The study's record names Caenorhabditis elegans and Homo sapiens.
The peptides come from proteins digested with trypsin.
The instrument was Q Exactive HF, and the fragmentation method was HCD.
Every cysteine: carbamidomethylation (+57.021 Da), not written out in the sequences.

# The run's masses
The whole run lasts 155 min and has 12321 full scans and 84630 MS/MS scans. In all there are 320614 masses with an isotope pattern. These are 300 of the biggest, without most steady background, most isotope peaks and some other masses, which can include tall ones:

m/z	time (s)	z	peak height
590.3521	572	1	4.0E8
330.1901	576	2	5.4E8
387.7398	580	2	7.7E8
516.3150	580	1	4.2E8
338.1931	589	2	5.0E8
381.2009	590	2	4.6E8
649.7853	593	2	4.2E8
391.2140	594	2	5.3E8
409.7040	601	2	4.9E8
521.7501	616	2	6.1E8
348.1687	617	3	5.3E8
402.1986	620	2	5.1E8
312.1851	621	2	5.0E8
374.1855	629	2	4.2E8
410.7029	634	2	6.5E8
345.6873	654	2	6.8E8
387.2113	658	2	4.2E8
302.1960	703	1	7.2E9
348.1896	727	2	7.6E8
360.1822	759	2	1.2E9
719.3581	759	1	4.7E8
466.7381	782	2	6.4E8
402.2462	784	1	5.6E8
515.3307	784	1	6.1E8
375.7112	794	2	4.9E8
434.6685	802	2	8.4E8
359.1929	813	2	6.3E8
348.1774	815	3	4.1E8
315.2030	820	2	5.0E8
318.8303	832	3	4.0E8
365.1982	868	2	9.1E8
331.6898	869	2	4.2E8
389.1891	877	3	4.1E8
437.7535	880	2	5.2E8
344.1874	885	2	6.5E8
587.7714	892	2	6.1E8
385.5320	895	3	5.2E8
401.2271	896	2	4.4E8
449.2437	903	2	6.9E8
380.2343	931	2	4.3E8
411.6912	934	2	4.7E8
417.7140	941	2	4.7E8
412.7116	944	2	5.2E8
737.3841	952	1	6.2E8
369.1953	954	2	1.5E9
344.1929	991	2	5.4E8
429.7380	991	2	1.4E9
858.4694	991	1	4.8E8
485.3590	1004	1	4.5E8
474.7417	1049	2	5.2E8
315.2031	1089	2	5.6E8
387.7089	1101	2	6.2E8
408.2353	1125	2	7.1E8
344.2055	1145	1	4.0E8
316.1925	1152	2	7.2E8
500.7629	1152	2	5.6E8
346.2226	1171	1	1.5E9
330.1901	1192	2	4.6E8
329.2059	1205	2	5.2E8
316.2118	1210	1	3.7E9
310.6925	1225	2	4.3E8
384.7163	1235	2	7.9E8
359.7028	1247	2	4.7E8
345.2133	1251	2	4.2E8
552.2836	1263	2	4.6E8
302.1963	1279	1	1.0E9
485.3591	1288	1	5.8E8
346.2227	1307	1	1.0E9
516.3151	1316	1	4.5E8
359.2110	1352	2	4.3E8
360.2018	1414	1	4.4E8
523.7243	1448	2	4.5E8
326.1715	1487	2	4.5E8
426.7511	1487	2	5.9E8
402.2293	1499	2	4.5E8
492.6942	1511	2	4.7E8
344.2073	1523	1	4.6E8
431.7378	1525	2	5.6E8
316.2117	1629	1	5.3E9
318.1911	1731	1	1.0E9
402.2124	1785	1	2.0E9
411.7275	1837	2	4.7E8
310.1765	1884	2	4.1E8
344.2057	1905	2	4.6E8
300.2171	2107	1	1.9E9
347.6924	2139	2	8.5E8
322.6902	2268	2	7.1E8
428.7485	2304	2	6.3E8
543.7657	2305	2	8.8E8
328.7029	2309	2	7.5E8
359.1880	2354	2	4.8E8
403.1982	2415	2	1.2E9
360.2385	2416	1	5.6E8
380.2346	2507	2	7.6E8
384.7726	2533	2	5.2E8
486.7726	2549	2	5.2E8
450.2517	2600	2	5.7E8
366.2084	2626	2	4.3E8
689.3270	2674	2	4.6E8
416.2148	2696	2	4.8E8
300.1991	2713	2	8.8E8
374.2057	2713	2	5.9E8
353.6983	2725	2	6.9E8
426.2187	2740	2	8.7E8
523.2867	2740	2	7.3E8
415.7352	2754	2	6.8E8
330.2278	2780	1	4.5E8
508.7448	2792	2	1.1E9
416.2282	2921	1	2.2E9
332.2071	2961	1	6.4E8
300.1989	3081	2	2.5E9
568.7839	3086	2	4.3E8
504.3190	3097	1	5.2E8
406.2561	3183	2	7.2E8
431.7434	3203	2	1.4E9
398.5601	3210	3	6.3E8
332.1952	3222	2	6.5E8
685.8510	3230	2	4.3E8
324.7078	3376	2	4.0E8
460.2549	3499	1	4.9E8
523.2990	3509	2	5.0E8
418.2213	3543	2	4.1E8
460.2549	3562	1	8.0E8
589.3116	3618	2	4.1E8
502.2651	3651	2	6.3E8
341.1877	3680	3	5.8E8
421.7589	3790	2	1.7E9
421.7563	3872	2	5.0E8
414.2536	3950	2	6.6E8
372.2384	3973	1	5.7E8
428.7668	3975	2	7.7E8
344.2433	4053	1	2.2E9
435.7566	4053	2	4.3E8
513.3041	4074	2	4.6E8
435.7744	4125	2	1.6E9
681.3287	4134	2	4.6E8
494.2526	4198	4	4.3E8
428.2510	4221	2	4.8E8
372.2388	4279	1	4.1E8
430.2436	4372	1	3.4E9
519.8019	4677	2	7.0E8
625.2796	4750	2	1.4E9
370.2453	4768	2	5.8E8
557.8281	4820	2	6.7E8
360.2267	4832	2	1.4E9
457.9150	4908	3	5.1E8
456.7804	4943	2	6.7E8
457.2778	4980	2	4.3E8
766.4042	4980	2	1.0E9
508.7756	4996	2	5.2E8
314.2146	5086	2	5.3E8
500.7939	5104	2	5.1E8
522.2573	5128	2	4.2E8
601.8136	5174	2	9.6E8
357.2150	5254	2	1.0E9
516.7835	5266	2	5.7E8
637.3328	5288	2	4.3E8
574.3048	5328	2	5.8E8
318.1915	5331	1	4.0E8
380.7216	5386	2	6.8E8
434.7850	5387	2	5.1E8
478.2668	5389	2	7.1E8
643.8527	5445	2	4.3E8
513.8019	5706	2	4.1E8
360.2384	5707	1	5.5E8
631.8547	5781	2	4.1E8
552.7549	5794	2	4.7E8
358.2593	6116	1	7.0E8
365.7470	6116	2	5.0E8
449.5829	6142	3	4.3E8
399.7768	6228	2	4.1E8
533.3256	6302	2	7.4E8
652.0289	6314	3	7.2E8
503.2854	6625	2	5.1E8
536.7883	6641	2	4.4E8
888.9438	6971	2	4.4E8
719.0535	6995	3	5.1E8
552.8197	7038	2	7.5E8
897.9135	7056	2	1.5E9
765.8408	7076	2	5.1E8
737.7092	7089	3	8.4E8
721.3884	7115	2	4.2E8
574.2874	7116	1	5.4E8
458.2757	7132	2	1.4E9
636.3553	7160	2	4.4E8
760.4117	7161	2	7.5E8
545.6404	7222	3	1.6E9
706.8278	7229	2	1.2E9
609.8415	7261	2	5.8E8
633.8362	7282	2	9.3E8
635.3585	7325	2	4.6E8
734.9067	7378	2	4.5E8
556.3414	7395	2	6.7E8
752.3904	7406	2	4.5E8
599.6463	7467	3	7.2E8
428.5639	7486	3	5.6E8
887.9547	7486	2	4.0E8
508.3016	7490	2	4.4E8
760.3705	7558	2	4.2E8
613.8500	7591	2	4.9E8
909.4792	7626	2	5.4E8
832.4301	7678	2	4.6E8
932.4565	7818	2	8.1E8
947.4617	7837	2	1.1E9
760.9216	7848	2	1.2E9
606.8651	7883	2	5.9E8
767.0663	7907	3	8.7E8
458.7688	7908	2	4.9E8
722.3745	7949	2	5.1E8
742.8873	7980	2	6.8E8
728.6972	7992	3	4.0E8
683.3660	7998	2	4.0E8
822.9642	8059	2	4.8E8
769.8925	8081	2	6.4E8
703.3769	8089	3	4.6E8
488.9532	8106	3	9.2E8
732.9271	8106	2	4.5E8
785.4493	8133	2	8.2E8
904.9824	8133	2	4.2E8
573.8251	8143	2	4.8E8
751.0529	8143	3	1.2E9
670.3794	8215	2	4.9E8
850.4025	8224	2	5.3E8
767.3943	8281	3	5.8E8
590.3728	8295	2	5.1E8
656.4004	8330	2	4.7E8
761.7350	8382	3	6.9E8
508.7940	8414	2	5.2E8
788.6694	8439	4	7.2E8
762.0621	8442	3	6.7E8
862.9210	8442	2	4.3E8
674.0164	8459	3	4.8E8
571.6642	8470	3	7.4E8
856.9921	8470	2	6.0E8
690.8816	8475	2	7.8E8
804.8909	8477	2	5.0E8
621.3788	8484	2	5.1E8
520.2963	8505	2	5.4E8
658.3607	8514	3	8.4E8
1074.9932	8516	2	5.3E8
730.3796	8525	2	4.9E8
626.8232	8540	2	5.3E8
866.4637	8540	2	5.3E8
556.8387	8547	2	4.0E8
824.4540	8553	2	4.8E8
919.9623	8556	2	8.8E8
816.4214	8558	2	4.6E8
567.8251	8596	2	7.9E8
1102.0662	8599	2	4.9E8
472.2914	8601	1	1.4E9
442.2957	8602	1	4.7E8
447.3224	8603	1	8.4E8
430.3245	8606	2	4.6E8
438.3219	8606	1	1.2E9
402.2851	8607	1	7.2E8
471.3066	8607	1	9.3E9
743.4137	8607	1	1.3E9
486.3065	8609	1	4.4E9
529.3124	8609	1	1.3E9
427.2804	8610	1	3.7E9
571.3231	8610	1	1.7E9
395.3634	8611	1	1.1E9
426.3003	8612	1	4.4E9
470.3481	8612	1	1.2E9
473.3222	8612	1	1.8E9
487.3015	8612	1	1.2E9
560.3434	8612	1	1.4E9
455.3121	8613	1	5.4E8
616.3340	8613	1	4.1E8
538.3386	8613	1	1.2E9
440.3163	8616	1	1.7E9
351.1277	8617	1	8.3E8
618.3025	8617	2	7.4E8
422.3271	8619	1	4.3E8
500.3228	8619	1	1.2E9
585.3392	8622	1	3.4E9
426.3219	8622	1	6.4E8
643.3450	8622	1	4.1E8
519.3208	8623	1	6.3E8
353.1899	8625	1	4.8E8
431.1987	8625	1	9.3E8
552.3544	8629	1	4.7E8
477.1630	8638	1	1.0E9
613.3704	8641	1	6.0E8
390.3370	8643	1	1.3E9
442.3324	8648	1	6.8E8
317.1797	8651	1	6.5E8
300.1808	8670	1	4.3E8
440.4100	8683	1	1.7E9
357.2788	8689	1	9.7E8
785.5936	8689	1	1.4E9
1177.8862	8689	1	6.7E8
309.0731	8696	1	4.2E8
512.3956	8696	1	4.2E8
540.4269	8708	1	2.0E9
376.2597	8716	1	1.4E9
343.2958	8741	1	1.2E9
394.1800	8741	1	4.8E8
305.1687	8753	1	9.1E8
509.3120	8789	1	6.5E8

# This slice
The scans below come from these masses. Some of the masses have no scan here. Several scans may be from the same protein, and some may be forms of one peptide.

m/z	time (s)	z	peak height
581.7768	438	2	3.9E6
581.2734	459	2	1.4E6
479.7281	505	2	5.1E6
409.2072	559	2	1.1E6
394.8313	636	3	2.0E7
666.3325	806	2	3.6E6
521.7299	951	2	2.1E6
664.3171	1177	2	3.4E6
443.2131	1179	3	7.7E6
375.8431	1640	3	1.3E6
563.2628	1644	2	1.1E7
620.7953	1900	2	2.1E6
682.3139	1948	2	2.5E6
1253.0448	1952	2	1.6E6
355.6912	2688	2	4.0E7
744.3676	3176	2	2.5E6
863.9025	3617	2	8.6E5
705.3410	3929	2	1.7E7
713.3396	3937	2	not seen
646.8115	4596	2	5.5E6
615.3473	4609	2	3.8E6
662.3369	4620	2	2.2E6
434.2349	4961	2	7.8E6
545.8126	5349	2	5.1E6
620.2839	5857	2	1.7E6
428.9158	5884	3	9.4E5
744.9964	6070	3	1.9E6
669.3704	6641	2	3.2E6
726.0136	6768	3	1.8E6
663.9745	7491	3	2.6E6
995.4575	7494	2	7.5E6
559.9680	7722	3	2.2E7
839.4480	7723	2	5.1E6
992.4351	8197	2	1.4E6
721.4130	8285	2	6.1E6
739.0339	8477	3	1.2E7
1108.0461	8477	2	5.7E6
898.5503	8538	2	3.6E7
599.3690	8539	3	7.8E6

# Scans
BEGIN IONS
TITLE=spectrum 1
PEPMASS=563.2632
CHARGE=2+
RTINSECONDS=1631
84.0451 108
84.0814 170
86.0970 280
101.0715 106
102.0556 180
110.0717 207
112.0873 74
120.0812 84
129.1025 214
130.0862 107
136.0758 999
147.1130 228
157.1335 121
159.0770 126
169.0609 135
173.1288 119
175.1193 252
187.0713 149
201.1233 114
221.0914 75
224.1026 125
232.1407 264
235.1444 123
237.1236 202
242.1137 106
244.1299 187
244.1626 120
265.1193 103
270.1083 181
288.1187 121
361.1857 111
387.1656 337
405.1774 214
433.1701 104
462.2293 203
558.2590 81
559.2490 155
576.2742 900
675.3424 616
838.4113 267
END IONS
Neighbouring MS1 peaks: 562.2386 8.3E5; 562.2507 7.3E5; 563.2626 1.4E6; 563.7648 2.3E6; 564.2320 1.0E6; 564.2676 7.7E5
Suggested sequence: EGTYVNTEGR
Match confidence: almost certain
Other contenders: n/a
Source protein: NADH-ubiquinone oxidoreductase 75 kDa subunit, mitochondrial (nuo-5, Q9N4Y8)
Annotation: 84.0451: imm. E-H2O, 102.0556: a(1), 112.0873: imm. R-NH3, 136.0758: imm. Y, 159.0770: a(2), 169.0609: b(2)-H2O, 175.1193: y(1), 187.0713: b(2), 232.1407: y(2), 237.1236: internal TY-CO, 265.1193: internal TY, 270.1083: b(3)-H2O, 288.1187: b(3), 361.1857: y(3), 433.1701: b(4)-H2O, 462.2293: y(4), 558.2590: y(5)-H2O, 559.2490: y(5)-NH3, 576.2742: y(5), 675.3424: y(6), 838.4113: y(7)

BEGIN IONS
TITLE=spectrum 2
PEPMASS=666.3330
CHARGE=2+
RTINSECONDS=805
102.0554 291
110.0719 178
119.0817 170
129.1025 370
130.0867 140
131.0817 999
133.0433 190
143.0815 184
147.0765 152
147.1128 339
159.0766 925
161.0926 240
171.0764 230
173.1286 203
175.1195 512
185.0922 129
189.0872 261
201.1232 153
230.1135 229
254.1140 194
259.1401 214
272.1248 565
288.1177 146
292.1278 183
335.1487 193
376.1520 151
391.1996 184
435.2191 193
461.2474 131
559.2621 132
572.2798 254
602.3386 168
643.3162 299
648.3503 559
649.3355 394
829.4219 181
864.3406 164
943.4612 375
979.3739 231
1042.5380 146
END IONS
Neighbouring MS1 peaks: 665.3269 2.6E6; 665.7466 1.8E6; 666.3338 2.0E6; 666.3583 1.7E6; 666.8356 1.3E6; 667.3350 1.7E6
Suggested sequence: TSTVNSVAHSNSK
Match confidence: almost certain
Other contenders: n/a
Source protein: Survival motor neuron protein (smn-1, G5EC16)
Annotation: 110.0719: imm. H, 129.1025: y(1)-H2O, 130.0867: y(1)-NH3, 147.1128: y(1), 161.0926: a(2), 171.0764: b(2)-H2O, 189.0872: b(2), 272.1248: b(3)-H2O, 435.2191: y(4), 572.2798: y(5), 643.3162: y(6), 829.4219: y(8), 943.4612: y(9), 1042.5380: y(10)

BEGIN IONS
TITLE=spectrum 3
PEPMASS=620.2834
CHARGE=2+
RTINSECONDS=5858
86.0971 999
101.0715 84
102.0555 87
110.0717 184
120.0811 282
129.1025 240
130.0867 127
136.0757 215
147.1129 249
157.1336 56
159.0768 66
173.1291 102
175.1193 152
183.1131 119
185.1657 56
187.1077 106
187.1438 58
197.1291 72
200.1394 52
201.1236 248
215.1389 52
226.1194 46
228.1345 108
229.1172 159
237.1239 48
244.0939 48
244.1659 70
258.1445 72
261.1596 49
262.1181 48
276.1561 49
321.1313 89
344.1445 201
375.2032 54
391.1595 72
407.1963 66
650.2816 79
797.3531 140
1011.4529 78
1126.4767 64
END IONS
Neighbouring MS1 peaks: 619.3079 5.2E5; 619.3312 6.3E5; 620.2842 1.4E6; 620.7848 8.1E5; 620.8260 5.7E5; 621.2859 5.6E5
Suggested sequence: LDDVFNEMEK
Match confidence: almost certain
Other contenders: n/a
Source protein: Endophilin-A homolog (unc-57, B1V8A0)
Annotation: 86.0971: imm. L/I, 102.0555: imm. E, 120.0811: imm. F, 129.1025: y(1)-H2O, 130.0867: y(1)-NH3, 147.1129: y(1), 201.1236: a(2), 229.1172: b(2), 244.0939: internal NE, 258.1445: y(2)-H2O, 262.1181: internal FN, 276.1561: y(2), 344.1445: b(3), 391.1595: internal FNE, 407.1963: y(3), 650.2816: y(5), 797.3531: y(6), 1011.4529: y(8), 1126.4767: y(9)

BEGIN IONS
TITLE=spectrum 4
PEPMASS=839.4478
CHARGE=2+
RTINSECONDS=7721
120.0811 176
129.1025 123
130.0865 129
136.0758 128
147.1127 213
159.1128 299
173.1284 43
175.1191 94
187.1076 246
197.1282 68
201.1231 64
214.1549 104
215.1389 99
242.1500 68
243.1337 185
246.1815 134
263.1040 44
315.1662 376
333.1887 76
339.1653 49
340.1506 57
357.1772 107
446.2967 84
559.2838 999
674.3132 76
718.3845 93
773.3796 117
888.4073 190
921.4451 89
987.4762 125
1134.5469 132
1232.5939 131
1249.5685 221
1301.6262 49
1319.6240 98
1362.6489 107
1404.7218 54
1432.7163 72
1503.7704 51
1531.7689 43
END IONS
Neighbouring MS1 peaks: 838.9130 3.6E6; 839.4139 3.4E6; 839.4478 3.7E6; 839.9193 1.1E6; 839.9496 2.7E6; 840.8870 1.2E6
Suggested sequence: IEYPFRDPVDSLVK
Match confidence: almost certain
Other contenders: n/a
Source protein: Exportin-7 (xpo-7, Q18476)
Annotation: 120.0811: imm. F, 129.1025: y(1)-H2O, 130.0865: y(1)-NH3, 136.0758: imm. Y, 147.1127: y(1), 173.1284: internal SL-CO, 197.1282: internal PV, 201.1231: internal SL, 215.1389: a(2), 243.1337: b(2), 246.1815: y(2), 446.2967: y(4), 559.2838: b(9)++, 718.3845: y(12)++, 921.4451: b(7), 1232.5939: b(10), 1301.6262: b(11)-H2O, 1319.6240: b(11), 1404.7218: a(12), 1432.7163: b(12), 1531.7689: b(13)

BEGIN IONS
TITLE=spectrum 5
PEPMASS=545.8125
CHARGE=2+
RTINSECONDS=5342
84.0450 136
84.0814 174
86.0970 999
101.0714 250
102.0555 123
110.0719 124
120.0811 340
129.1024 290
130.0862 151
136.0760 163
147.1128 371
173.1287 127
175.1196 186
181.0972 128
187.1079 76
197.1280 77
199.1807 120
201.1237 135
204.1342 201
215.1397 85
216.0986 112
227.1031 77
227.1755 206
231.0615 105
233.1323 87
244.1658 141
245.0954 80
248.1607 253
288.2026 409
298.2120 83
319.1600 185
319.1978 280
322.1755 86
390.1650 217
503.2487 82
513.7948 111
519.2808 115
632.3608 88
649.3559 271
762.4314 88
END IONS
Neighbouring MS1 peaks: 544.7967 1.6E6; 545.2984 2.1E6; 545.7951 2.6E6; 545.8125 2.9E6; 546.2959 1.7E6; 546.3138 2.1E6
Suggested sequence: LSQLPEYIK
Match confidence: almost certain
Other contenders: n/a
Source protein: Vacuolar protein sorting-associated protein 35 (F59G1.3, A1X3T7)
Annotation: 84.0450: imm. E-H2O, 84.0814: imm. K-NH3, 86.0970: imm. L/I, 101.0714: imm. Q, 102.0555: imm. E, 129.1024: y(1)-H2O, 130.0862: y(1)-NH3, 136.0760: imm. Y, 147.1128: y(1), 173.1287: a(2), 201.1237: b(2), 390.1650: internal PEY, 503.2487: internal LPEY, 649.3559: y(5), 762.4314: y(6)

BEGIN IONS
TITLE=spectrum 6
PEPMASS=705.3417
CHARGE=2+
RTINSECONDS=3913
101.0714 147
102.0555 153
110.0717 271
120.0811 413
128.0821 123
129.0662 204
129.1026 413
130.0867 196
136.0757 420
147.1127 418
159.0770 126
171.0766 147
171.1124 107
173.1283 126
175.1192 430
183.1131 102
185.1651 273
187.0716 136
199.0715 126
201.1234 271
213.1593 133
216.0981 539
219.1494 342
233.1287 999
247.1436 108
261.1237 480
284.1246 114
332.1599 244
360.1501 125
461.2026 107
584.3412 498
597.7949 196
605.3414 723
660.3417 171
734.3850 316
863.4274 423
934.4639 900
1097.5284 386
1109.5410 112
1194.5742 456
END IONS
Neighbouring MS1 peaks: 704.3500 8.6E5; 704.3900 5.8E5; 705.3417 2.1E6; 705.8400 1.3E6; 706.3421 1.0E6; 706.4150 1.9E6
Suggested sequence: TNPYAEEPVYAR
Match confidence: almost certain
Other contenders: n/a
Source protein: NADH-ubiquinone oxidoreductase 75 kDa subunit, mitochondrial (nuo-5, Q9N4Y8)
Annotation: 102.0555: imm. E, 136.0757: imm. Y, 175.1192: y(1), 199.0715: b(2)-NH3, 216.0981: b(2), 233.1287: internal PY-CO, 261.1237: internal PY, 332.1599: internal PYA, 461.2026: internal PYAE, 597.7949: y(10)++, 605.3414: y(5), 734.3850: y(6), 863.4274: y(7), 934.4639: y(8), 1097.5284: y(9), 1194.5742: y(10)

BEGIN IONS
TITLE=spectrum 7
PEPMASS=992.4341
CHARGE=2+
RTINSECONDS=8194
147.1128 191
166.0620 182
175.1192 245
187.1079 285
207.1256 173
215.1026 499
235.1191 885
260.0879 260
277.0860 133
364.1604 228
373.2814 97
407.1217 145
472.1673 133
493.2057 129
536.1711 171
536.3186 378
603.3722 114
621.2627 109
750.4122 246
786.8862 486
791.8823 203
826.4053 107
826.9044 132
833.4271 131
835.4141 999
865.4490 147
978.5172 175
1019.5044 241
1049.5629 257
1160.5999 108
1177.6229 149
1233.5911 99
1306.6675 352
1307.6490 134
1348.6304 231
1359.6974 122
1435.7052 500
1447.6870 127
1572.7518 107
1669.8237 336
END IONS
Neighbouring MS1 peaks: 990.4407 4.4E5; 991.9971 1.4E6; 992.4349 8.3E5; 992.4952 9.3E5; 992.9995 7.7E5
Suggested sequence: SGDM(ox)EVDDVWDDTELIK isolated at M+1
Match confidence: almost certain
Other contenders: n/a
Source protein: Survival motor neuron protein (smn-1, G5EC16)
Annotation: 147.1128: y(1), 260.0879: b(3), 373.2814: y(3), 407.1217: b(4), 472.1673: b(5)-CH4SO, 536.1711: b(5), 603.3722: y(5), 833.4271: y(7), 1019.5044: y(8), 1233.5911: y(10), 1348.6304: y(11), 1447.6870: y(12)

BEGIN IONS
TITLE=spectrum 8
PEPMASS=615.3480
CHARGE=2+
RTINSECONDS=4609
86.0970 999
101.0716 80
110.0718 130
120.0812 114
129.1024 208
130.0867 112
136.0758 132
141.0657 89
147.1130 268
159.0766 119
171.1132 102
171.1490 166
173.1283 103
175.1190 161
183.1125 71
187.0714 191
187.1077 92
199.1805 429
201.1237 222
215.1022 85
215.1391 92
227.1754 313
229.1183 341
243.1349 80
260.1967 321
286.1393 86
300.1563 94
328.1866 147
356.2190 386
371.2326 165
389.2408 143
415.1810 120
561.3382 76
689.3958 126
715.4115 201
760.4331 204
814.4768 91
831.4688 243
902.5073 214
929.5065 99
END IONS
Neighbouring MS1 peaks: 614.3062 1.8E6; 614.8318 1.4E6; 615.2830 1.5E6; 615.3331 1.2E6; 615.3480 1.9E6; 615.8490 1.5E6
Suggested sequence: LDVAAAQATTIR
Match confidence: almost certain
Other contenders: n/a
Source protein: Vacuolar protein sorting-associated protein 35 (F59G1.3, A1X3T7)
Annotation: 86.0970: imm. L/I, 101.0716: imm. Q, 175.1190: y(1), 201.1237: a(2), 229.1183: b(2), 286.1393: internal DVA, 328.1866: b(3), 561.3382: y(5), 689.3958: y(6), 760.4331: y(7), 831.4688: y(8), 902.5073: y(9)

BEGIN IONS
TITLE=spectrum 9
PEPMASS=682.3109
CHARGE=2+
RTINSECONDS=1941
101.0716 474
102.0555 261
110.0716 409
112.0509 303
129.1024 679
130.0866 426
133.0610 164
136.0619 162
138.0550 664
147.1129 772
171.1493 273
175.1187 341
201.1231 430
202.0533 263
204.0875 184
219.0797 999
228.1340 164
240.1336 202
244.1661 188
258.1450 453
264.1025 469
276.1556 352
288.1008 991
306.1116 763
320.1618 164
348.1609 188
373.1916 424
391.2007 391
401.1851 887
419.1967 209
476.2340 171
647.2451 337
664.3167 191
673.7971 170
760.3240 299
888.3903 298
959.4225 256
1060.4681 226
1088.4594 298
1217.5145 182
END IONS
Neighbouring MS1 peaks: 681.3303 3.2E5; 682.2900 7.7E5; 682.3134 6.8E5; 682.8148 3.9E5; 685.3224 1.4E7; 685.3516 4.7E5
Suggested sequence: RDDEMIQAEEK
Match confidence: almost certain
Other contenders: n/a
Source protein: Endophilin-A homolog (unc-57, B1V8A0)
Annotation: 101.0716: imm. Q, 102.0555: imm. E, 129.1024: y(1)-H2O, 130.0866: y(1)-NH3, 147.1129: y(1), 258.1450: y(2)-H2O, 276.1556: y(2), 373.1916: internal MIQ, 476.2340: y(4), 647.2451: b(5), 673.7971: precursor-NH3++, 760.3240: b(6), 888.3903: b(7), 959.4225: b(8), 1060.4681: a(9), 1088.4594: b(9), 1217.5145: b(10)

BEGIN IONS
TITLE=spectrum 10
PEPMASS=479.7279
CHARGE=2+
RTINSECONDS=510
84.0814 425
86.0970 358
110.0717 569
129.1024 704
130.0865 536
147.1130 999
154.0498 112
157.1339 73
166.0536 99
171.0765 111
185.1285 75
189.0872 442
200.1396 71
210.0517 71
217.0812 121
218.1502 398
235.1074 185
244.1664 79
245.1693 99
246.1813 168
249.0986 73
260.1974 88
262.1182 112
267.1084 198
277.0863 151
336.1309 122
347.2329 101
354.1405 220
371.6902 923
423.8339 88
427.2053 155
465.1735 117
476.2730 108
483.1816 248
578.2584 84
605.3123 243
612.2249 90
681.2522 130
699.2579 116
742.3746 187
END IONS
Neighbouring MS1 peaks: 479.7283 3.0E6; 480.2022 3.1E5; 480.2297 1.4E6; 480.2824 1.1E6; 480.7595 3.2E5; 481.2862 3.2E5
Suggested sequence: SEHEESLK
Match confidence: about even
Other contenders: SEHEESIK (less likely)
These differ only by I and L, which have the same mass.
Source protein: NUCleoBindin homolog (nucb-1, Q8MQ51)
Annotation, taking the likeliest candidate: 84.0814: imm. K-NH3, 86.0970: imm. L/I, 110.0717: imm. H, 129.1024: y(1)-H2O, 130.0865: y(1)-NH3, 147.1130: y(1), 189.0872: a(2), 217.0812: b(2), 249.0986: internal EH-H2O, 260.1974: y(2), 267.1084: internal EH, 336.1309: b(3)-H2O, 347.2329: y(3), 354.1405: b(3), 371.6902: y(6)++, 427.2053: y(7)-H2O++, 465.1735: b(4)-H2O, 476.2730: y(4), 483.1816: b(4), 605.3123: y(5), 612.2249: b(5), 681.2522: b(6)-H2O, 699.2579: b(6), 742.3746: y(6)

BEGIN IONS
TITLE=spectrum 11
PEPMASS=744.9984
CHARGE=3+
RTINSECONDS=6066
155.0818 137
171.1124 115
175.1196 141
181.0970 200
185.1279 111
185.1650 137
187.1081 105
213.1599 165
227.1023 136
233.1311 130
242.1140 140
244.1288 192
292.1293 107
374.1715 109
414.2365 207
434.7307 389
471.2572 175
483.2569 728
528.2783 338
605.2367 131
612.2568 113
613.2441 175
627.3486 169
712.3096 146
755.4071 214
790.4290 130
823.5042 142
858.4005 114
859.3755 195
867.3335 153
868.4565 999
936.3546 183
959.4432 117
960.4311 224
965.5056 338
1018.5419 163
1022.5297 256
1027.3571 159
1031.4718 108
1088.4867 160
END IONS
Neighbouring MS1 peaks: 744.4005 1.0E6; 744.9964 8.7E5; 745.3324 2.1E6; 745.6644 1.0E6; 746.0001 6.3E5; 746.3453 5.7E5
Suggested sequence: APEFCFDCP(ox)AGPP(ox)GAVGGP(ox)GPK
Match confidence: more likely than not
Other contenders: n/a
Source protein: Nematode cuticle collagen N-terminal domain-containing protein (col-179, O17642), if the peptide is right
Annotation: 155.0818: internal GP, 171.1124: internal AV, 227.1023: internal PE, 242.1140: internal P(ox)AG, 374.1715: internal PEF, 414.2365: y(4), 434.7307: y(10)++, 471.2572: y(5), 483.2569: y(11)++, 528.2783: y(6), 605.2367: b(5), 627.3486: y(7), 755.4071: y(9), 867.3335: b(7), 868.4565: y(10), 965.5056: y(11), 1022.5297: y(12), 1027.3571: b(8)

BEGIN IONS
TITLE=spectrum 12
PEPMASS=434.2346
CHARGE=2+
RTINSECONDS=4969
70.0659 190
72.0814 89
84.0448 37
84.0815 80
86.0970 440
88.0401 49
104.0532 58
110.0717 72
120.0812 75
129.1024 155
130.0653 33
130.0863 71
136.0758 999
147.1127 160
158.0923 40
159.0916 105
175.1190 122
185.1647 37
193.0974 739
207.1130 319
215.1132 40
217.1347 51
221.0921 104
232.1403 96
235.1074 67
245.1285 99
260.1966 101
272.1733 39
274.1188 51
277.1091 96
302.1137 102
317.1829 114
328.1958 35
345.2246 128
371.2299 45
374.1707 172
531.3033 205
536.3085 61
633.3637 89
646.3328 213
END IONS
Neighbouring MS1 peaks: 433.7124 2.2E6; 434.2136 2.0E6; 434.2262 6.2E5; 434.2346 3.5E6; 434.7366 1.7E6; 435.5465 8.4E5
Suggested sequence: YAPFEIK
Match confidence: highly likely
Other contenders: n/a
Source protein: RRM domain-containing protein (grld-1, H2KYB8)
Annotation: 70.0659: imm. P, 84.0448: imm. E-H2O, 84.0815: imm. K-NH3, 86.0970: imm. L/I, 120.0812: imm. F, 129.1024: y(1)-H2O, 130.0863: y(1)-NH3, 136.0758: imm. Y, 147.1127: y(1), 207.1130: a(2), 217.1347: internal PF-CO, 235.1074: b(2), 245.1285: internal PF, 260.1966: y(2), 317.1829: y(5)++, 371.2299: y(3)-H2O, 374.1707: internal PFE, 536.3085: y(4), 633.3637: y(5)

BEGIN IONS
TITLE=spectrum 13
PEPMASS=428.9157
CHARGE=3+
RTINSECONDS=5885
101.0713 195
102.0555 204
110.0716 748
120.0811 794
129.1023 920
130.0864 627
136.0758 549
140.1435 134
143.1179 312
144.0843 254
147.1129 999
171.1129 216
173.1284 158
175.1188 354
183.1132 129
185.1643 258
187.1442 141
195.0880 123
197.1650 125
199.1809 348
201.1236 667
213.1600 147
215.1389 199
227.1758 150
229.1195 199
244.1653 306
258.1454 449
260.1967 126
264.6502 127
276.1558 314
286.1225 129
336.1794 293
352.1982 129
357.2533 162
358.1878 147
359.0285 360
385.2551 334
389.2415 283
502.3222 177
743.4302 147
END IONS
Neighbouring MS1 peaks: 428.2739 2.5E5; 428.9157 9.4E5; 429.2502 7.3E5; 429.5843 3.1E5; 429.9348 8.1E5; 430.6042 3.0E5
Suggested sequence: TIHGFQVLIEK
Match confidence: almost certain
Other contenders: n/a
Source protein: Phosphatidylinositol-3,5-bisphosphate 3-phosphatase MTMR6 (mtm-6, G5ED68)
Annotation: 101.0713: imm. Q, 102.0555: imm. E, 110.0716: imm. H, 120.0811: imm. F, 129.1023: y(1)-H2O, 130.0864: y(1)-NH3, 147.1129: y(1), 187.1442: a(2), 215.1389: b(2), 258.1454: y(2)-H2O, 276.1558: y(2), 352.1982: b(3), 389.2415: y(3), 502.3222: y(4)

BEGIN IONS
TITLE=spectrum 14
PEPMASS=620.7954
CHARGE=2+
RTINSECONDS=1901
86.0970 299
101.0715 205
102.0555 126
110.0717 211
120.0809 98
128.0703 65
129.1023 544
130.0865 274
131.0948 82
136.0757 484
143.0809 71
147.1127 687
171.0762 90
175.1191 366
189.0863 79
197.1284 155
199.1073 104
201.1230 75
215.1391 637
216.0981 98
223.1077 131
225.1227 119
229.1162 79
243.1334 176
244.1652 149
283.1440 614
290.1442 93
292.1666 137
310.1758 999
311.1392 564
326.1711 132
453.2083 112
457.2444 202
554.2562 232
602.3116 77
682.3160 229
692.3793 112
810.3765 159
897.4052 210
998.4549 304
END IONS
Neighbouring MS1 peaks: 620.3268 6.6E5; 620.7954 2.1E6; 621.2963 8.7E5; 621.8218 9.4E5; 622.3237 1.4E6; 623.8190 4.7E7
Suggested sequence: ELTSQQTYDR
Match confidence: almost certain
Other contenders: n/a
Source protein: Exportin-7 (xpo-7, Q18476)
Annotation: 86.0970: imm. L/I, 101.0715: imm. Q, 102.0555: a(1), 136.0757: imm. Y, 175.1191: y(1), 215.1391: a(2), 225.1227: b(2)-H2O, 243.1334: b(2), 290.1442: y(2), 326.1711: b(3)-H2O, 453.2083: y(3), 554.2562: y(4), 682.3160: y(5), 810.3765: y(6), 897.4052: y(7), 998.4549: y(8)

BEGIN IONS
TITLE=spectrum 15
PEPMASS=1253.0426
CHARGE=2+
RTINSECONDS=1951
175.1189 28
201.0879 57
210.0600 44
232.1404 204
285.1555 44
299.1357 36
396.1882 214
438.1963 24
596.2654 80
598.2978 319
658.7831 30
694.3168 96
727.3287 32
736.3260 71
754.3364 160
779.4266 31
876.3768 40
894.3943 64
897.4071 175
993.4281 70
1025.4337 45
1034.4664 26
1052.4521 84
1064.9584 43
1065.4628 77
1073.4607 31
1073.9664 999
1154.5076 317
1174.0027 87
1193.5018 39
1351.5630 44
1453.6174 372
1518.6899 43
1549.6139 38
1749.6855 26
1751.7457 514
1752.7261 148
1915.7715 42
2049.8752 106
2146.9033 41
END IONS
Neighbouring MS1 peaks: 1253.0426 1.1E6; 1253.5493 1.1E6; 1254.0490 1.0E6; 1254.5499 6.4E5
Suggested sequence: SAP(ox)SPP(ox)GQP(ox)GQP(ox)GEP(ox)GSP(ox)GEPGPDGR
Match confidence: about even
Other contenders: n/a
Source protein: Nematode cuticle collagen N-terminal domain-containing protein (col-179, O17642), if the peptide is right
Annotation: 175.1189: y(1), 201.0879: internal P(ox)S, 232.1404: y(2), 299.1357: internal P(ox)GQ, 396.1882: internal PP(ox)GQ, 438.1963: b(5)-H2O, 596.2654: internal P(ox)SPP(ox)GQ, 598.2978: y(6), 736.3260: b(8)-H2O, 754.3364: b(8), 876.3768: y(18)++, 897.4071: y(9), 1025.4337: y(21)++, 1064.9584: y(22)-H2O++, 1065.4628: y(22)-NH3++, 1073.9664: y(22)++, 1154.5076: y(12), 1174.0027: y(24)++, 1453.6174: y(15), 1751.7457: y(18), 2049.8752: y(21)

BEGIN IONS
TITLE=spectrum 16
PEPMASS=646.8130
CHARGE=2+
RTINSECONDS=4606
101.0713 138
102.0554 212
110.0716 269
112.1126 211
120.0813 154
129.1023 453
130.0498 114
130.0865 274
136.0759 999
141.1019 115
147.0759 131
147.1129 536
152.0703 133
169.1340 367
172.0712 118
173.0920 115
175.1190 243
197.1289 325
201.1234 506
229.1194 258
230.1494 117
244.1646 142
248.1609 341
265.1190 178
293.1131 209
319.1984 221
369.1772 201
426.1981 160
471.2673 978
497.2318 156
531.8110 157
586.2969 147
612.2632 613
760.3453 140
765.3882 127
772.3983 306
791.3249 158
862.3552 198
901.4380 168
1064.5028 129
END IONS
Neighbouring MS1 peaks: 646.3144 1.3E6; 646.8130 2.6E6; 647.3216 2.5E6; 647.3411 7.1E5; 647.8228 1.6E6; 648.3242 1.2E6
Suggested sequence: DLYESVDPQAR
Match confidence: almost certain
Other contenders: n/a
Source protein: Exportin-7 (xpo-7, Q18476)
Annotation: 101.0713: imm. Q, 102.0554: imm. E, 136.0759: imm. Y, 175.1190: y(1), 201.1234: a(2), 229.1194: b(2), 471.2673: y(4), 586.2969: y(5), 772.3983: y(7), 901.4380: y(8), 1064.5028: y(9)

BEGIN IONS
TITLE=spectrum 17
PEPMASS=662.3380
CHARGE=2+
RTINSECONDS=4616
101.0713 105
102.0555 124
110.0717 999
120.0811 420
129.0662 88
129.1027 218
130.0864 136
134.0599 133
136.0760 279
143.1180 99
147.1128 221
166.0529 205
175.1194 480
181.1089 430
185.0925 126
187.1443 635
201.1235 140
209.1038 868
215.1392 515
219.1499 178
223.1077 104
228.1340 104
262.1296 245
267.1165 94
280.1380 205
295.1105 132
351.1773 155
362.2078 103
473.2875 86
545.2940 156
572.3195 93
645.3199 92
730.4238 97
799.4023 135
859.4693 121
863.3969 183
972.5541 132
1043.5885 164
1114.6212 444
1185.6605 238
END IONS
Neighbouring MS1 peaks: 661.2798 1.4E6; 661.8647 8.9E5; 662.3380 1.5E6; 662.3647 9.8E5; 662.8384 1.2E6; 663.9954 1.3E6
Suggested sequence: TLFVGNM(ox)PSDVK
Match confidence: highly likely
Other contenders: n/a
Source protein: RRM domain-containing protein (grld-1, H2KYB8)
Annotation: 120.0811: imm. F, 129.1027: y(1)-H2O, 130.0864: y(1)-NH3, 147.1128: y(1), 187.1443: a(2), 215.1392: b(2), 362.2078: b(3), 545.2940: y(5), 863.3969: y(8)
Likely also present: HAAALELNISGAR, charge 2, m/z 661.86; its peaks: 175.1194: y(1), 209.1038: b(2), 280.1380: b(3), 351.1773: b(4), 730.4238: y(7), 859.4693: y(8), 972.5541: y(9), 1043.5885: y(10), 1114.6212: y(11), 1185.6605: y(12)

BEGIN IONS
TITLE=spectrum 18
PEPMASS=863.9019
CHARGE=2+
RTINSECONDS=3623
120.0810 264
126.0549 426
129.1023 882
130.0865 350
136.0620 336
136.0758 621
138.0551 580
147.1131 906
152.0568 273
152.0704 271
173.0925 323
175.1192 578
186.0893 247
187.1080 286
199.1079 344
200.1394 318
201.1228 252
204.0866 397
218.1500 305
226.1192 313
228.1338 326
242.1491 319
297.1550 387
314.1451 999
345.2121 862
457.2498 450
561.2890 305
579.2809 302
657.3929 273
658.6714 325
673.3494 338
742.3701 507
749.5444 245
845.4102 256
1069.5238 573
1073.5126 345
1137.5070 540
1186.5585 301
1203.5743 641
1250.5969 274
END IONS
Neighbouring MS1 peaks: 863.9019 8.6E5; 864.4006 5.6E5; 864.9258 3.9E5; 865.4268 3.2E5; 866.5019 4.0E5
Suggested sequence: ANQYLSETM(ox)GAAEPTK
Match confidence: highly likely
Other contenders: n/a
Source protein: Endophilin-A homolog (unc-57, B1V8A0)
Annotation: 129.1023: y(1)-H2O, 130.0865: y(1)-NH3, 136.0758: imm. Y, 147.1131: y(1), 186.0893: b(2), 314.1451: b(3), 345.2121: y(3), 673.3494: y(7), 1073.5126: y(11)-CH4SO, 1137.5070: y(11), 1250.5969: y(12)

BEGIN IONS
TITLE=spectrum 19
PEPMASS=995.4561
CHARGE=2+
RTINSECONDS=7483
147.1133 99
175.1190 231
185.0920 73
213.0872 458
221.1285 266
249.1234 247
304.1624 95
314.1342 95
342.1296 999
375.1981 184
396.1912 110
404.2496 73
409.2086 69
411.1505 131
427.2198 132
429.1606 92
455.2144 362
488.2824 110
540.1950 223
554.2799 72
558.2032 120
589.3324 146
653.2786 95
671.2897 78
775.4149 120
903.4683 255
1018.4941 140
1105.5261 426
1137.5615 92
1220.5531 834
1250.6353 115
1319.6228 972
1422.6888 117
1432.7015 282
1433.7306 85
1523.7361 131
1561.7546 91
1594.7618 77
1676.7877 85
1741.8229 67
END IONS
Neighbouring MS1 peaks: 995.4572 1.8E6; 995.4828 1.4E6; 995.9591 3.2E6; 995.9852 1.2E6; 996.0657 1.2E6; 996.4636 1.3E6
Suggested sequence: ESPDEIVDSDQWTLAER
Match confidence: almost certain
Other contenders: n/a
Source protein: NADH dehydrogenase [ubiquinone] 1 beta subcomplex subunit 9 (C16A3.5, Q18036)
Annotation: 175.1190: y(1), 185.0920: internal SP, 213.0872: internal PD, 304.1624: y(2), 314.1342: b(3), 342.1296: internal PDE, 375.1981: y(3), 411.1505: b(4)-H2O, 429.1606: b(4), 455.2144: internal PDEI, 488.2824: y(4), 540.1950: b(5)-H2O, 554.2799: internal PDEIV, 558.2032: b(5), 589.3324: y(5), 653.2786: b(6)-H2O, 671.2897: b(6), 775.4149: y(6), 903.4683: y(7), 1018.4941: y(8), 1105.5261: y(9), 1220.5531: y(10), 1319.6228: y(11), 1432.7015: y(12), 1561.7546: y(13), 1676.7877: y(14)

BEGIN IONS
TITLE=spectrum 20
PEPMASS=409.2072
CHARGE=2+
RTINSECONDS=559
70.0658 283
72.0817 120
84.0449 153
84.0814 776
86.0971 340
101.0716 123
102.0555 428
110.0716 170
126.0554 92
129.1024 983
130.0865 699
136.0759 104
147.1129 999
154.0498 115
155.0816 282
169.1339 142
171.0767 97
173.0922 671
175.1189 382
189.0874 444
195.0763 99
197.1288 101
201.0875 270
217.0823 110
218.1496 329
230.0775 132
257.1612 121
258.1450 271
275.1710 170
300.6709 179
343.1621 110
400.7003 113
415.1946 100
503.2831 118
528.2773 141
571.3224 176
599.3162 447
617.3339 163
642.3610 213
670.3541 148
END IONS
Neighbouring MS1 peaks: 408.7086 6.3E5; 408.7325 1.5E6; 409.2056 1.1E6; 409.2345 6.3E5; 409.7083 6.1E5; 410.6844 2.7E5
Suggested sequence: AENDLQK
Match confidence: more likely than not
Other contenders: n/a
Source protein: Survival motor neuron protein (smn-1, G5EC16), if the peptide is right
Annotation: 84.0449: imm. E-H2O, 84.0814: imm. K-NH3, 86.0971: imm. L/I, 101.0716: imm. Q, 102.0555: imm. E, 129.1024: y(1)-H2O, 130.0865: y(1)-NH3, 147.1129: y(1), 173.0922: a(2), 201.0875: b(2), 257.1612: y(2)-H2O, 258.1450: y(2)-NH3, 275.1710: y(2), 343.1621: internal NDL, 503.2831: y(4), 599.3162: y(5)-H2O

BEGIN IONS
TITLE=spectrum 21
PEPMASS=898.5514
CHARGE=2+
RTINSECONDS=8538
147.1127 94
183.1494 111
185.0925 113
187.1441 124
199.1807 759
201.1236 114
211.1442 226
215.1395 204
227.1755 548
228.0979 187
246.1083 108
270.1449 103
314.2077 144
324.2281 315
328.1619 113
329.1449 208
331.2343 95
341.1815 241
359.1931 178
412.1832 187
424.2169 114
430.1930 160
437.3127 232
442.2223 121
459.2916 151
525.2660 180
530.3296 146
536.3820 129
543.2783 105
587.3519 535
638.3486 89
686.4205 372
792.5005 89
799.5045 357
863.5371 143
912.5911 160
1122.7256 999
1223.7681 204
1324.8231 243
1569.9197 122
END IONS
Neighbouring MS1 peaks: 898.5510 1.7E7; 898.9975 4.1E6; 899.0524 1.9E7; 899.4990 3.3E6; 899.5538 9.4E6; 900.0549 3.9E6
Suggested sequence: ILSSATTPLIIVGAQALK
Match confidence: almost certain
Other contenders: n/a
Source protein: NADH-ubiquinone oxidoreductase 75 kDa subunit, mitochondrial (nuo-5, Q9N4Y8)
Annotation: 147.1127: y(1), 183.1494: internal PL-CO, 199.1807: a(2), 201.1236: internal LS, 211.1442: internal PL, 227.1755: b(2), 228.0979: internal SSA-H2O, 246.1083: internal SSA, 314.2077: b(3), 324.2281: internal PLI, 328.1619: internal GAQA, 331.2343: y(3), 359.1931: internal LSSA, 437.3127: internal PLII, 459.2916: y(4), 530.3296: y(5), 536.3820: internal PLIIV, 587.3519: y(6), 686.4205: y(7), 799.5045: y(8), 912.5911: y(9), 1122.7256: y(11), 1223.7681: y(12), 1324.8231: y(13), 1569.9197: y(16)

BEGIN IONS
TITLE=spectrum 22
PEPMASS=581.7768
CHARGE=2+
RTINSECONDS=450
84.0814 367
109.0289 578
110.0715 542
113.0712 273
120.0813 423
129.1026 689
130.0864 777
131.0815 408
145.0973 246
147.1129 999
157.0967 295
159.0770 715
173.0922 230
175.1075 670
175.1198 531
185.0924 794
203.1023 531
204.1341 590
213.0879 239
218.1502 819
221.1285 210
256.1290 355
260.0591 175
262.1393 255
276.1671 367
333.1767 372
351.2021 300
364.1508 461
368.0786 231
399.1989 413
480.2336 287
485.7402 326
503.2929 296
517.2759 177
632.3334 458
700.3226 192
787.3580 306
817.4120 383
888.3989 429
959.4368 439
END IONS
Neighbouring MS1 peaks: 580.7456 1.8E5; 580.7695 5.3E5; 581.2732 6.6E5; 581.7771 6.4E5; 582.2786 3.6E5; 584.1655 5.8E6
Suggested sequence: TTATSSDVHDK isolated at M+1
Match confidence: almost certain
Other contenders: n/a
Source protein: Exportin-7 (xpo-7, Q18476)
Annotation: 84.0814: imm. K-NH3, 110.0715: imm. H, 129.1026: y(1)-H2O, 130.0864: y(1)-NH3, 145.0973: internal TA-CO, 147.1129: y(1), 173.0922: internal TA, 175.1075: a(2), 185.0924: b(2)-H2O, 203.1023: b(2), 256.1290: b(3)-H2O, 262.1393: y(2), 399.1989: y(3), 700.3226: y(6), 787.3580: y(7), 888.3989: y(8), 959.4368: y(9)

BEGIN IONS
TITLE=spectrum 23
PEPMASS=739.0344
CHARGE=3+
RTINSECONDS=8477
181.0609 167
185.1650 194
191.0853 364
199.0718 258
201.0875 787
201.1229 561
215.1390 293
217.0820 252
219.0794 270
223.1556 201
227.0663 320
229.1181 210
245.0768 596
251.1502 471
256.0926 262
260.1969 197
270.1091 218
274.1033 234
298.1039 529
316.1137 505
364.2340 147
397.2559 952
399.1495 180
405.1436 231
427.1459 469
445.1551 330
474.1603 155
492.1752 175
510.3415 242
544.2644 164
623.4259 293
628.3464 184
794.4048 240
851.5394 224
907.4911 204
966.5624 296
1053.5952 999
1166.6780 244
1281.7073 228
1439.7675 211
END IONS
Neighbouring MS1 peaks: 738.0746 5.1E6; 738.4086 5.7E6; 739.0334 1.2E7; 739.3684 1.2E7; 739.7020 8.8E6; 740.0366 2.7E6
Suggested sequence: EDAEISMGTDISDIDLIHIK
Match confidence: almost certain
Other contenders: n/a
Source protein: Nop domain-containing protein (nol-58, O45012)
Annotation: 191.0853: internal SM-CO, 201.0875: internal AE, 201.1229: internal IS, 217.0820: a(2), 219.0794: internal SM, 223.1556: internal IH-CO, 227.0663: b(2)-H2O, 229.1181: internal DI, 245.0768: b(2), 251.1502: internal IH, 256.0926: internal GTD-H2O, 260.1969: y(2), 274.1033: internal GTD, 298.1039: b(3)-H2O, 316.1137: b(3), 364.2340: internal LIH, 397.2559: y(3), 405.1436: internal MGTD, 427.1459: b(4)-H2O, 445.1551: b(4), 510.3415: y(4), 623.4259: y(5), 851.5394: y(7), 966.5624: y(8), 1053.5952: y(9), 1166.6780: y(10), 1281.7073: y(11), 1439.7675: y(13)

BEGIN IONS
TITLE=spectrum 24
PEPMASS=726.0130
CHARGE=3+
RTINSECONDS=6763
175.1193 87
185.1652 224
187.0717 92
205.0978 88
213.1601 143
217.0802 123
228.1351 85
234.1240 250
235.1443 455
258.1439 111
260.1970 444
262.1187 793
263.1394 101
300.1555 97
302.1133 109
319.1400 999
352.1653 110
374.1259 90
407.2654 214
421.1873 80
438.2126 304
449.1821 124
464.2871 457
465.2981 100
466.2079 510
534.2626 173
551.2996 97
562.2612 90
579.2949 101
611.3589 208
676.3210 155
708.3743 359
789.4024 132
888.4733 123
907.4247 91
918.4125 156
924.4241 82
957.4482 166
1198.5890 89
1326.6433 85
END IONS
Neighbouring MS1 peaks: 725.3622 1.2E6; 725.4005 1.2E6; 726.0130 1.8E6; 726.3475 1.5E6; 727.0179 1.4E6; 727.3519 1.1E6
Suggested sequence: VYTDEELQQFEREYAQK
Match confidence: about even
Other contenders: n/a
Source protein: NUCleoBindin homolog (nucb-1, Q8MQ51), if the peptide is right
Annotation: 235.1443: a(2), 258.1439: y(2)-NH3, 263.1394: b(2), 957.4482: y(15)++, 1198.5890: y(9), 1326.6433: y(10)

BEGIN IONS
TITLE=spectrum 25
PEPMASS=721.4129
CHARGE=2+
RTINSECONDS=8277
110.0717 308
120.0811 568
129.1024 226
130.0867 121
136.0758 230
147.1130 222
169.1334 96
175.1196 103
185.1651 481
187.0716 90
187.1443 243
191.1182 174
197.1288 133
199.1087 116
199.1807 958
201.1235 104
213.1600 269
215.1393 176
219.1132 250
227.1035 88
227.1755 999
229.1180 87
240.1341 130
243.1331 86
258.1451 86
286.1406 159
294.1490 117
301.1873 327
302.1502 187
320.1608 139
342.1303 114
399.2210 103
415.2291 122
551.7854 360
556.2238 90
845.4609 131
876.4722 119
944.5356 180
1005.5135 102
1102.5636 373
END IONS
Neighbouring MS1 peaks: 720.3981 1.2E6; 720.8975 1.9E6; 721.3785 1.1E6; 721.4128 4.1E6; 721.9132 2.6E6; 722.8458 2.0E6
Suggested sequence: LVEGVVSVIMNPGK
Match confidence: almost certain
Other contenders: n/a
Source protein: Exportin-7 (xpo-7, Q18476)
Annotation: 129.1024: y(1)-H2O, 130.0867: y(1)-NH3, 147.1130: y(1), 185.1651: a(2), 213.1600: b(2), 286.1406: internal VEG, 301.1873: y(3), 399.2210: b(4), 415.2291: y(4), 845.4609: y(8), 944.5356: y(9)

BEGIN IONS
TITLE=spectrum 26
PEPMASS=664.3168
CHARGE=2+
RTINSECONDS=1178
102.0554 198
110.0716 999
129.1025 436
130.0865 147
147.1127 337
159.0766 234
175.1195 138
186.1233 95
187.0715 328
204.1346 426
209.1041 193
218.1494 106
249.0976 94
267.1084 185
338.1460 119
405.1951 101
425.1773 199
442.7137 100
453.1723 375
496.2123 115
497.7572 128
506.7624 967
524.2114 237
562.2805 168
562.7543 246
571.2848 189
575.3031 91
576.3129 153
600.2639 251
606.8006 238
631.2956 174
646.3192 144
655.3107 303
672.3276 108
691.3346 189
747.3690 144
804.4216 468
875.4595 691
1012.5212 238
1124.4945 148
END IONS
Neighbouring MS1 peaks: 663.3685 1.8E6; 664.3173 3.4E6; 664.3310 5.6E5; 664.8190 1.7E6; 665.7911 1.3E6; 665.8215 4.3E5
Suggested sequence: DAEHALDRTDGK
Match confidence: almost certain
Other contenders: n/a
Source protein: Probable splicing factor, arginine/serine-rich 4 (rsp-4, Q09511)
Annotation: 102.0554: imm. E, 110.0716: imm. H, 129.1025: y(1)-H2O, 130.0865: y(1)-NH3, 147.1127: y(1), 159.0766: a(2), 186.1233: y(2)-H2O, 187.0715: b(2), 204.1346: y(2), 209.1041: internal HA, 249.0976: internal EH-H2O, 267.1084: internal EH, 338.1460: internal AEH, 425.1773: a(4), 453.1723: b(4), 496.2123: a(5), 497.7572: y(9)-H2O++, 506.7624: y(9)++, 524.2114: b(5), 562.2805: y(10)-H2O++, 562.7543: b(10)++, 571.2848: y(10)++, 576.3129: y(5), 606.8006: y(11)++, 655.3107: precursor-H2O++, 691.3346: y(6), 804.4216: y(7), 875.4595: y(8), 1012.5212: y(9), 1124.4945: b(10)

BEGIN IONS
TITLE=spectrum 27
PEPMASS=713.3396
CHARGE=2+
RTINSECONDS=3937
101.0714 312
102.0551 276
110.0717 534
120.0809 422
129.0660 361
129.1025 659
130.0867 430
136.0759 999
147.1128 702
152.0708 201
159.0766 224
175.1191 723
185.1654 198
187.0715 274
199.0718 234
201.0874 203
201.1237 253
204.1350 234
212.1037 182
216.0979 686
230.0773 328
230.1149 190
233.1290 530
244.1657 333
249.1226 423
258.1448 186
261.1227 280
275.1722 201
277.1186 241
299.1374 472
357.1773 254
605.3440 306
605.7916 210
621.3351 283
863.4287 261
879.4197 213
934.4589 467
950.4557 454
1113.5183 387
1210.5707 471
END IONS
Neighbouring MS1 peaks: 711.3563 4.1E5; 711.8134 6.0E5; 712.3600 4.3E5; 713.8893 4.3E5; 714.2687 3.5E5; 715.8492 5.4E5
Compared with scan 6, the neutral mass is about 16.00 Da heavier. The peaks in common include that scan's b(2) and y(1). Moved by the same mass: scan 6's y(5) to 621.3351, y(7) to 879.4197, y(8) to 950.4557, y(9) to 1113.5183, y(10) to 1210.5707.
Suggested sequence: TNPYAEEP(ox)VYAR
Match confidence: more likely than not
Other contenders: n/a
Source protein: NADH-ubiquinone oxidoreductase 75 kDa subunit, mitochondrial (nuo-5, Q9N4Y8), if the peptide is right
Annotation: 102.0551: imm. E, 136.0759: imm. Y, 175.1191: y(1), 199.0718: b(2)-NH3, 216.0979: b(2), 605.7916: y(10)++, 621.3351: y(5), 879.4197: y(7), 950.4557: y(8), 1113.5183: y(9), 1210.5707: y(10)

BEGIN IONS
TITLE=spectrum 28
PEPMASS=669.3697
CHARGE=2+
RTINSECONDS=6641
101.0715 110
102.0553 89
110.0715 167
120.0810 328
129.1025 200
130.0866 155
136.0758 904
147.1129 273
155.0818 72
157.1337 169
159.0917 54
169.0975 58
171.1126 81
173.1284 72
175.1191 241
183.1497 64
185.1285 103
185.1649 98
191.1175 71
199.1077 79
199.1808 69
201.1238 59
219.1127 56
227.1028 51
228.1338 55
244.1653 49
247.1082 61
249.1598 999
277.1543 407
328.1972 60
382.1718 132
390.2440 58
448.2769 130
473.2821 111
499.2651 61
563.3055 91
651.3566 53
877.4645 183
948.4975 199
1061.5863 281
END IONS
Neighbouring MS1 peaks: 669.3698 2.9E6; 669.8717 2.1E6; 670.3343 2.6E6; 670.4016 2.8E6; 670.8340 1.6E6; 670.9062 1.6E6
Suggested sequence: YILASNLDSTLK
Match confidence: almost certain
Other contenders: n/a
Source protein: WD repeat-containing protein wdr-5.1 (wdr-5.1, Q17963)
Annotation: 129.1025: y(1)-H2O, 130.0866: y(1)-NH3, 136.0758: imm. Y, 147.1129: y(1), 157.1337: internal LA-CO, 185.1285: internal LA, 228.1338: internal NL, 249.1598: a(2), 277.1543: b(2), 390.2440: b(3), 448.2769: y(4), 563.3055: y(5), 877.4645: y(8), 948.4975: y(9), 1061.5863: y(10)

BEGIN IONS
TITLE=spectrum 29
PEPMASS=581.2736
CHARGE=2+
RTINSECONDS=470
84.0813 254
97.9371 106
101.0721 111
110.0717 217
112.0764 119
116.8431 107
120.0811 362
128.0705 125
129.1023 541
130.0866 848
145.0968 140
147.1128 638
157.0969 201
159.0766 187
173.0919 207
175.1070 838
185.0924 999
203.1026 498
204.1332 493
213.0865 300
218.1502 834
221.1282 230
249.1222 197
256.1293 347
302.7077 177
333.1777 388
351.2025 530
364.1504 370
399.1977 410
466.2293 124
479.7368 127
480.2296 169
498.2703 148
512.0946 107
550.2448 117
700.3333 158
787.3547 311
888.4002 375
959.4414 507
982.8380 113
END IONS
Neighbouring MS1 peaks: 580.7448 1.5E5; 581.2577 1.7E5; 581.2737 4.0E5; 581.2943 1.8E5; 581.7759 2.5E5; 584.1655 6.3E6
Suggested sequence: TTATSSDVHDK
Match confidence: almost certain
Other contenders: n/a
Source protein: Exportin-7 (xpo-7, Q18476)
Annotation: 84.0813: imm. K-NH3, 110.0717: imm. H, 129.1023: y(1)-H2O, 130.0866: y(1)-NH3, 145.0968: internal TA-CO, 147.1128: y(1), 173.0919: internal TA, 175.1070: a(2), 185.0924: b(2)-H2O, 203.1026: b(2), 256.1293: b(3)-H2O, 399.1977: y(3), 480.2296: y(9)++, 498.2703: y(4), 700.3333: y(6), 787.3547: y(7), 888.4002: y(8), 959.4414: y(9)

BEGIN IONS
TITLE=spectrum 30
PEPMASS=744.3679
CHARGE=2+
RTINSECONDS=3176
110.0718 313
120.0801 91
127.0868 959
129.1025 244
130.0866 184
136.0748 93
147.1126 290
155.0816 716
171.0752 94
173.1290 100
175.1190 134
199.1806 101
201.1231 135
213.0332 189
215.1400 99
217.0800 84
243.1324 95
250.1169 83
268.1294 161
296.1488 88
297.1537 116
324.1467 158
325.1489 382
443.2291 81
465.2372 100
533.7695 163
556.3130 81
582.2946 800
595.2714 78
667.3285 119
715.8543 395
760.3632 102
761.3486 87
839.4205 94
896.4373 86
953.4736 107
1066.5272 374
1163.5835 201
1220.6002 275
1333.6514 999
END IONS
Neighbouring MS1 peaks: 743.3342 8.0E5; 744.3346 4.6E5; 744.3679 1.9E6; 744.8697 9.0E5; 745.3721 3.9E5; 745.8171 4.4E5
Suggested sequence: GPP(ox)GPP(ox)GGPGELGGPGR
Match confidence: more likely than not
Other contenders: GPP(ox)GPPGGP(ox)GELGGPGR (less likely)
The peaks do not settle the modification site.
Source protein: Nematode cuticle collagen N-terminal domain-containing protein (col-179, O17642)
Annotation, taking the likeliest candidate: 127.0868: a(2), 155.0816: b(2), 171.0752: internal P(ox)G, 175.1190: y(1), 215.1400: internal EL-CO, 243.1324: internal EL, 250.1169: b(3)-H2O, 268.1294: b(3), 297.1537: a(4), 325.1489: b(4), 533.7695: y(12)++, 582.2946: y(13)++, 667.3285: y(15)++, 715.8543: y(16)++, 953.4736: y(11), 1066.5272: y(12), 1163.5835: y(13), 1220.6002: y(14), 1333.6514: y(15)

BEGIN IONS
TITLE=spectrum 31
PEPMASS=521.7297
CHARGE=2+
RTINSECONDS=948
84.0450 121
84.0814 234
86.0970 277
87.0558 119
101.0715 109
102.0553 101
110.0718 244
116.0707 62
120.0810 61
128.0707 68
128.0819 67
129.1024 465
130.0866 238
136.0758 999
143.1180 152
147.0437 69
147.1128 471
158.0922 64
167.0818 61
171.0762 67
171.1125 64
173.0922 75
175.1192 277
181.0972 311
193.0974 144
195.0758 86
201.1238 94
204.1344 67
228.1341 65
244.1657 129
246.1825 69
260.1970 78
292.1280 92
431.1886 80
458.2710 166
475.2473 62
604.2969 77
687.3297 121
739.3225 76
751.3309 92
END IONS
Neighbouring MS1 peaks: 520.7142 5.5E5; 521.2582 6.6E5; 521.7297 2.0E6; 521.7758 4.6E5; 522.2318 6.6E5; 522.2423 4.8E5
Suggested sequence: YQM(ox)EDNVK
Match confidence: almost certain
Other contenders: n/a
Source protein: Endophilin-A homolog (unc-57, B1V8A0)
Annotation: 84.0450: imm. E-H2O, 84.0814: imm. K-NH3, 87.0558: imm. N, 101.0715: imm. Q, 102.0553: imm. E, 129.1024: y(1)-H2O, 130.0866: y(1)-NH3, 136.0758: imm. Y, 147.1128: y(1), 246.1825: y(2), 292.1280: b(2), 431.1886: y(7)-H2O++, 475.2473: y(4), 604.2969: y(5), 687.3297: y(6)-CH4SO, 751.3309: y(6)

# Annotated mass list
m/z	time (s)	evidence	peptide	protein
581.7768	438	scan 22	TTATSSDVHDK isolated at M+1	xpo-7
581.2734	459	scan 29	TTATSSDVHDK	xpo-7
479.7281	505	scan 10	SEHEESLK (I or L uncertain)	nucb-1
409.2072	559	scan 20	AENDLQK (uncertain)	smn-1, if the peptide is right
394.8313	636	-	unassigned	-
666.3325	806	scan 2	TSTVNSVAHSNSK	smn-1
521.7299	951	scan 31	YQM(ox)EDNVK	unc-57
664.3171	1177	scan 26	DAEHALDRTDGK	rsp-4
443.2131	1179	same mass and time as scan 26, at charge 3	DAEHALDRTDGK	rsp-4
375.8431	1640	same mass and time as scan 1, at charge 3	EGTYVNTEGR	nuo-5
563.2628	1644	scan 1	EGTYVNTEGR	nuo-5
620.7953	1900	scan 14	ELTSQQTYDR	xpo-7
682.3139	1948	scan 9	RDDEMIQAEEK	unc-57
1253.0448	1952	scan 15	SAP(ox)SPP(ox)GQP(ox)GQP(ox)GEP(ox)GSP(ox)GEPGPDGR (only a guess)	col-179, if the peptide is right
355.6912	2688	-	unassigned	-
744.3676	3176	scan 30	GPP(ox)GPP(ox)GGPGELGGPGR (site uncertain)	col-179
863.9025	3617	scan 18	ANQYLSETM(ox)GAAEPTK	unc-57
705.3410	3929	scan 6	TNPYAEEPVYAR	nuo-5
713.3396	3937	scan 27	TNPYAEEP(ox)VYAR (uncertain)	nuo-5, if the peptide is right
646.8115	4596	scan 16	DLYESVDPQAR	xpo-7
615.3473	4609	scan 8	LDVAAAQATTIR	F59G1.3
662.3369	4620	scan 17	TLFVGNM(ox)PSDVK	grld-1
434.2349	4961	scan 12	YAPFEIK	grld-1
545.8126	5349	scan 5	LSQLPEYIK	F59G1.3
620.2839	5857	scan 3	LDDVFNEMEK	unc-57
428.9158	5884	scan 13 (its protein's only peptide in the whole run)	TIHGFQVLIEK	mtm-6 (rests on one peptide)
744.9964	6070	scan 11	APEFCFDCP(ox)AGPP(ox)GAVGGP(ox)GPK (uncertain)	col-179, if the peptide is right
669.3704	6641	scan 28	YILASNLDSTLK	wdr-5.1
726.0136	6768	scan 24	VYTDEELQQFEREYAQK (uncertain)	nucb-1, if the peptide is right
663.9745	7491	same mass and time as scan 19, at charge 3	ESPDEIVDSDQWTLAER	C16A3.5
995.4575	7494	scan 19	ESPDEIVDSDQWTLAER	C16A3.5
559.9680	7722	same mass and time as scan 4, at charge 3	IEYPFRDPVDSLVK	xpo-7
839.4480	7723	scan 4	IEYPFRDPVDSLVK	xpo-7
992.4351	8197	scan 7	SGDM(ox)EVDDVWDDTELIK isolated at M+1	smn-1
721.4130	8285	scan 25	LVEGVVSVIMNPGK	xpo-7
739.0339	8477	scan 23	EDAEISMGTDISDIDLIHIK	nol-58
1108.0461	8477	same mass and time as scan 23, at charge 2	EDAEISMGTDISDIDLIHIK	nol-58
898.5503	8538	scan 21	ILSSATTPLIIVGAQALK	nuo-5
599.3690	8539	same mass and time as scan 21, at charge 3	ILSSATTPLIIVGAQALK	nuo-5

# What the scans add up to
- Scans 1, 6 and 21: 3 peptides of NADH-ubiquinone oxidoreductase 75 kDa subunit, mitochondrial (nuo-5, Q9N4Y8). These scans cover residues 469-486, 593-602 and 717-728 of its 729 residues. Scan 27 may belong here too.
- Scans 2 and 7: 2 peptides of Survival motor neuron protein (smn-1, G5EC16). These scans cover residues 8-24 and 132-144 of its 207 residues. Scan 20 may belong here too.
- Scans 3, 9, 18 and 31: 4 peptides of Endophilin-A homolog (unc-57, B1V8A0). These scans cover residues 13-38, 129-136 and 177-187 of its 381 residues.
- Scans 4, 14, 16, 22, 25 and 29: 5 peptides of Exportin-7 (xpo-7, Q18476). These scans cover residues 13-23, 131-144, 310-323, 507-517 and 1029-1038 of its 1096 residues.
- Scans 5 and 8: 2 peptides of Vacuolar protein sorting-associated protein 35 (F59G1.3, A1X3T7). These scans cover residues 437-445 and 805-816 of its 826 residues.
- Scans 12 and 17: 2 peptides of RRM domain-containing protein (grld-1, H2KYB8). These scans cover residues 61-67 and 170-181 of its 520 residues.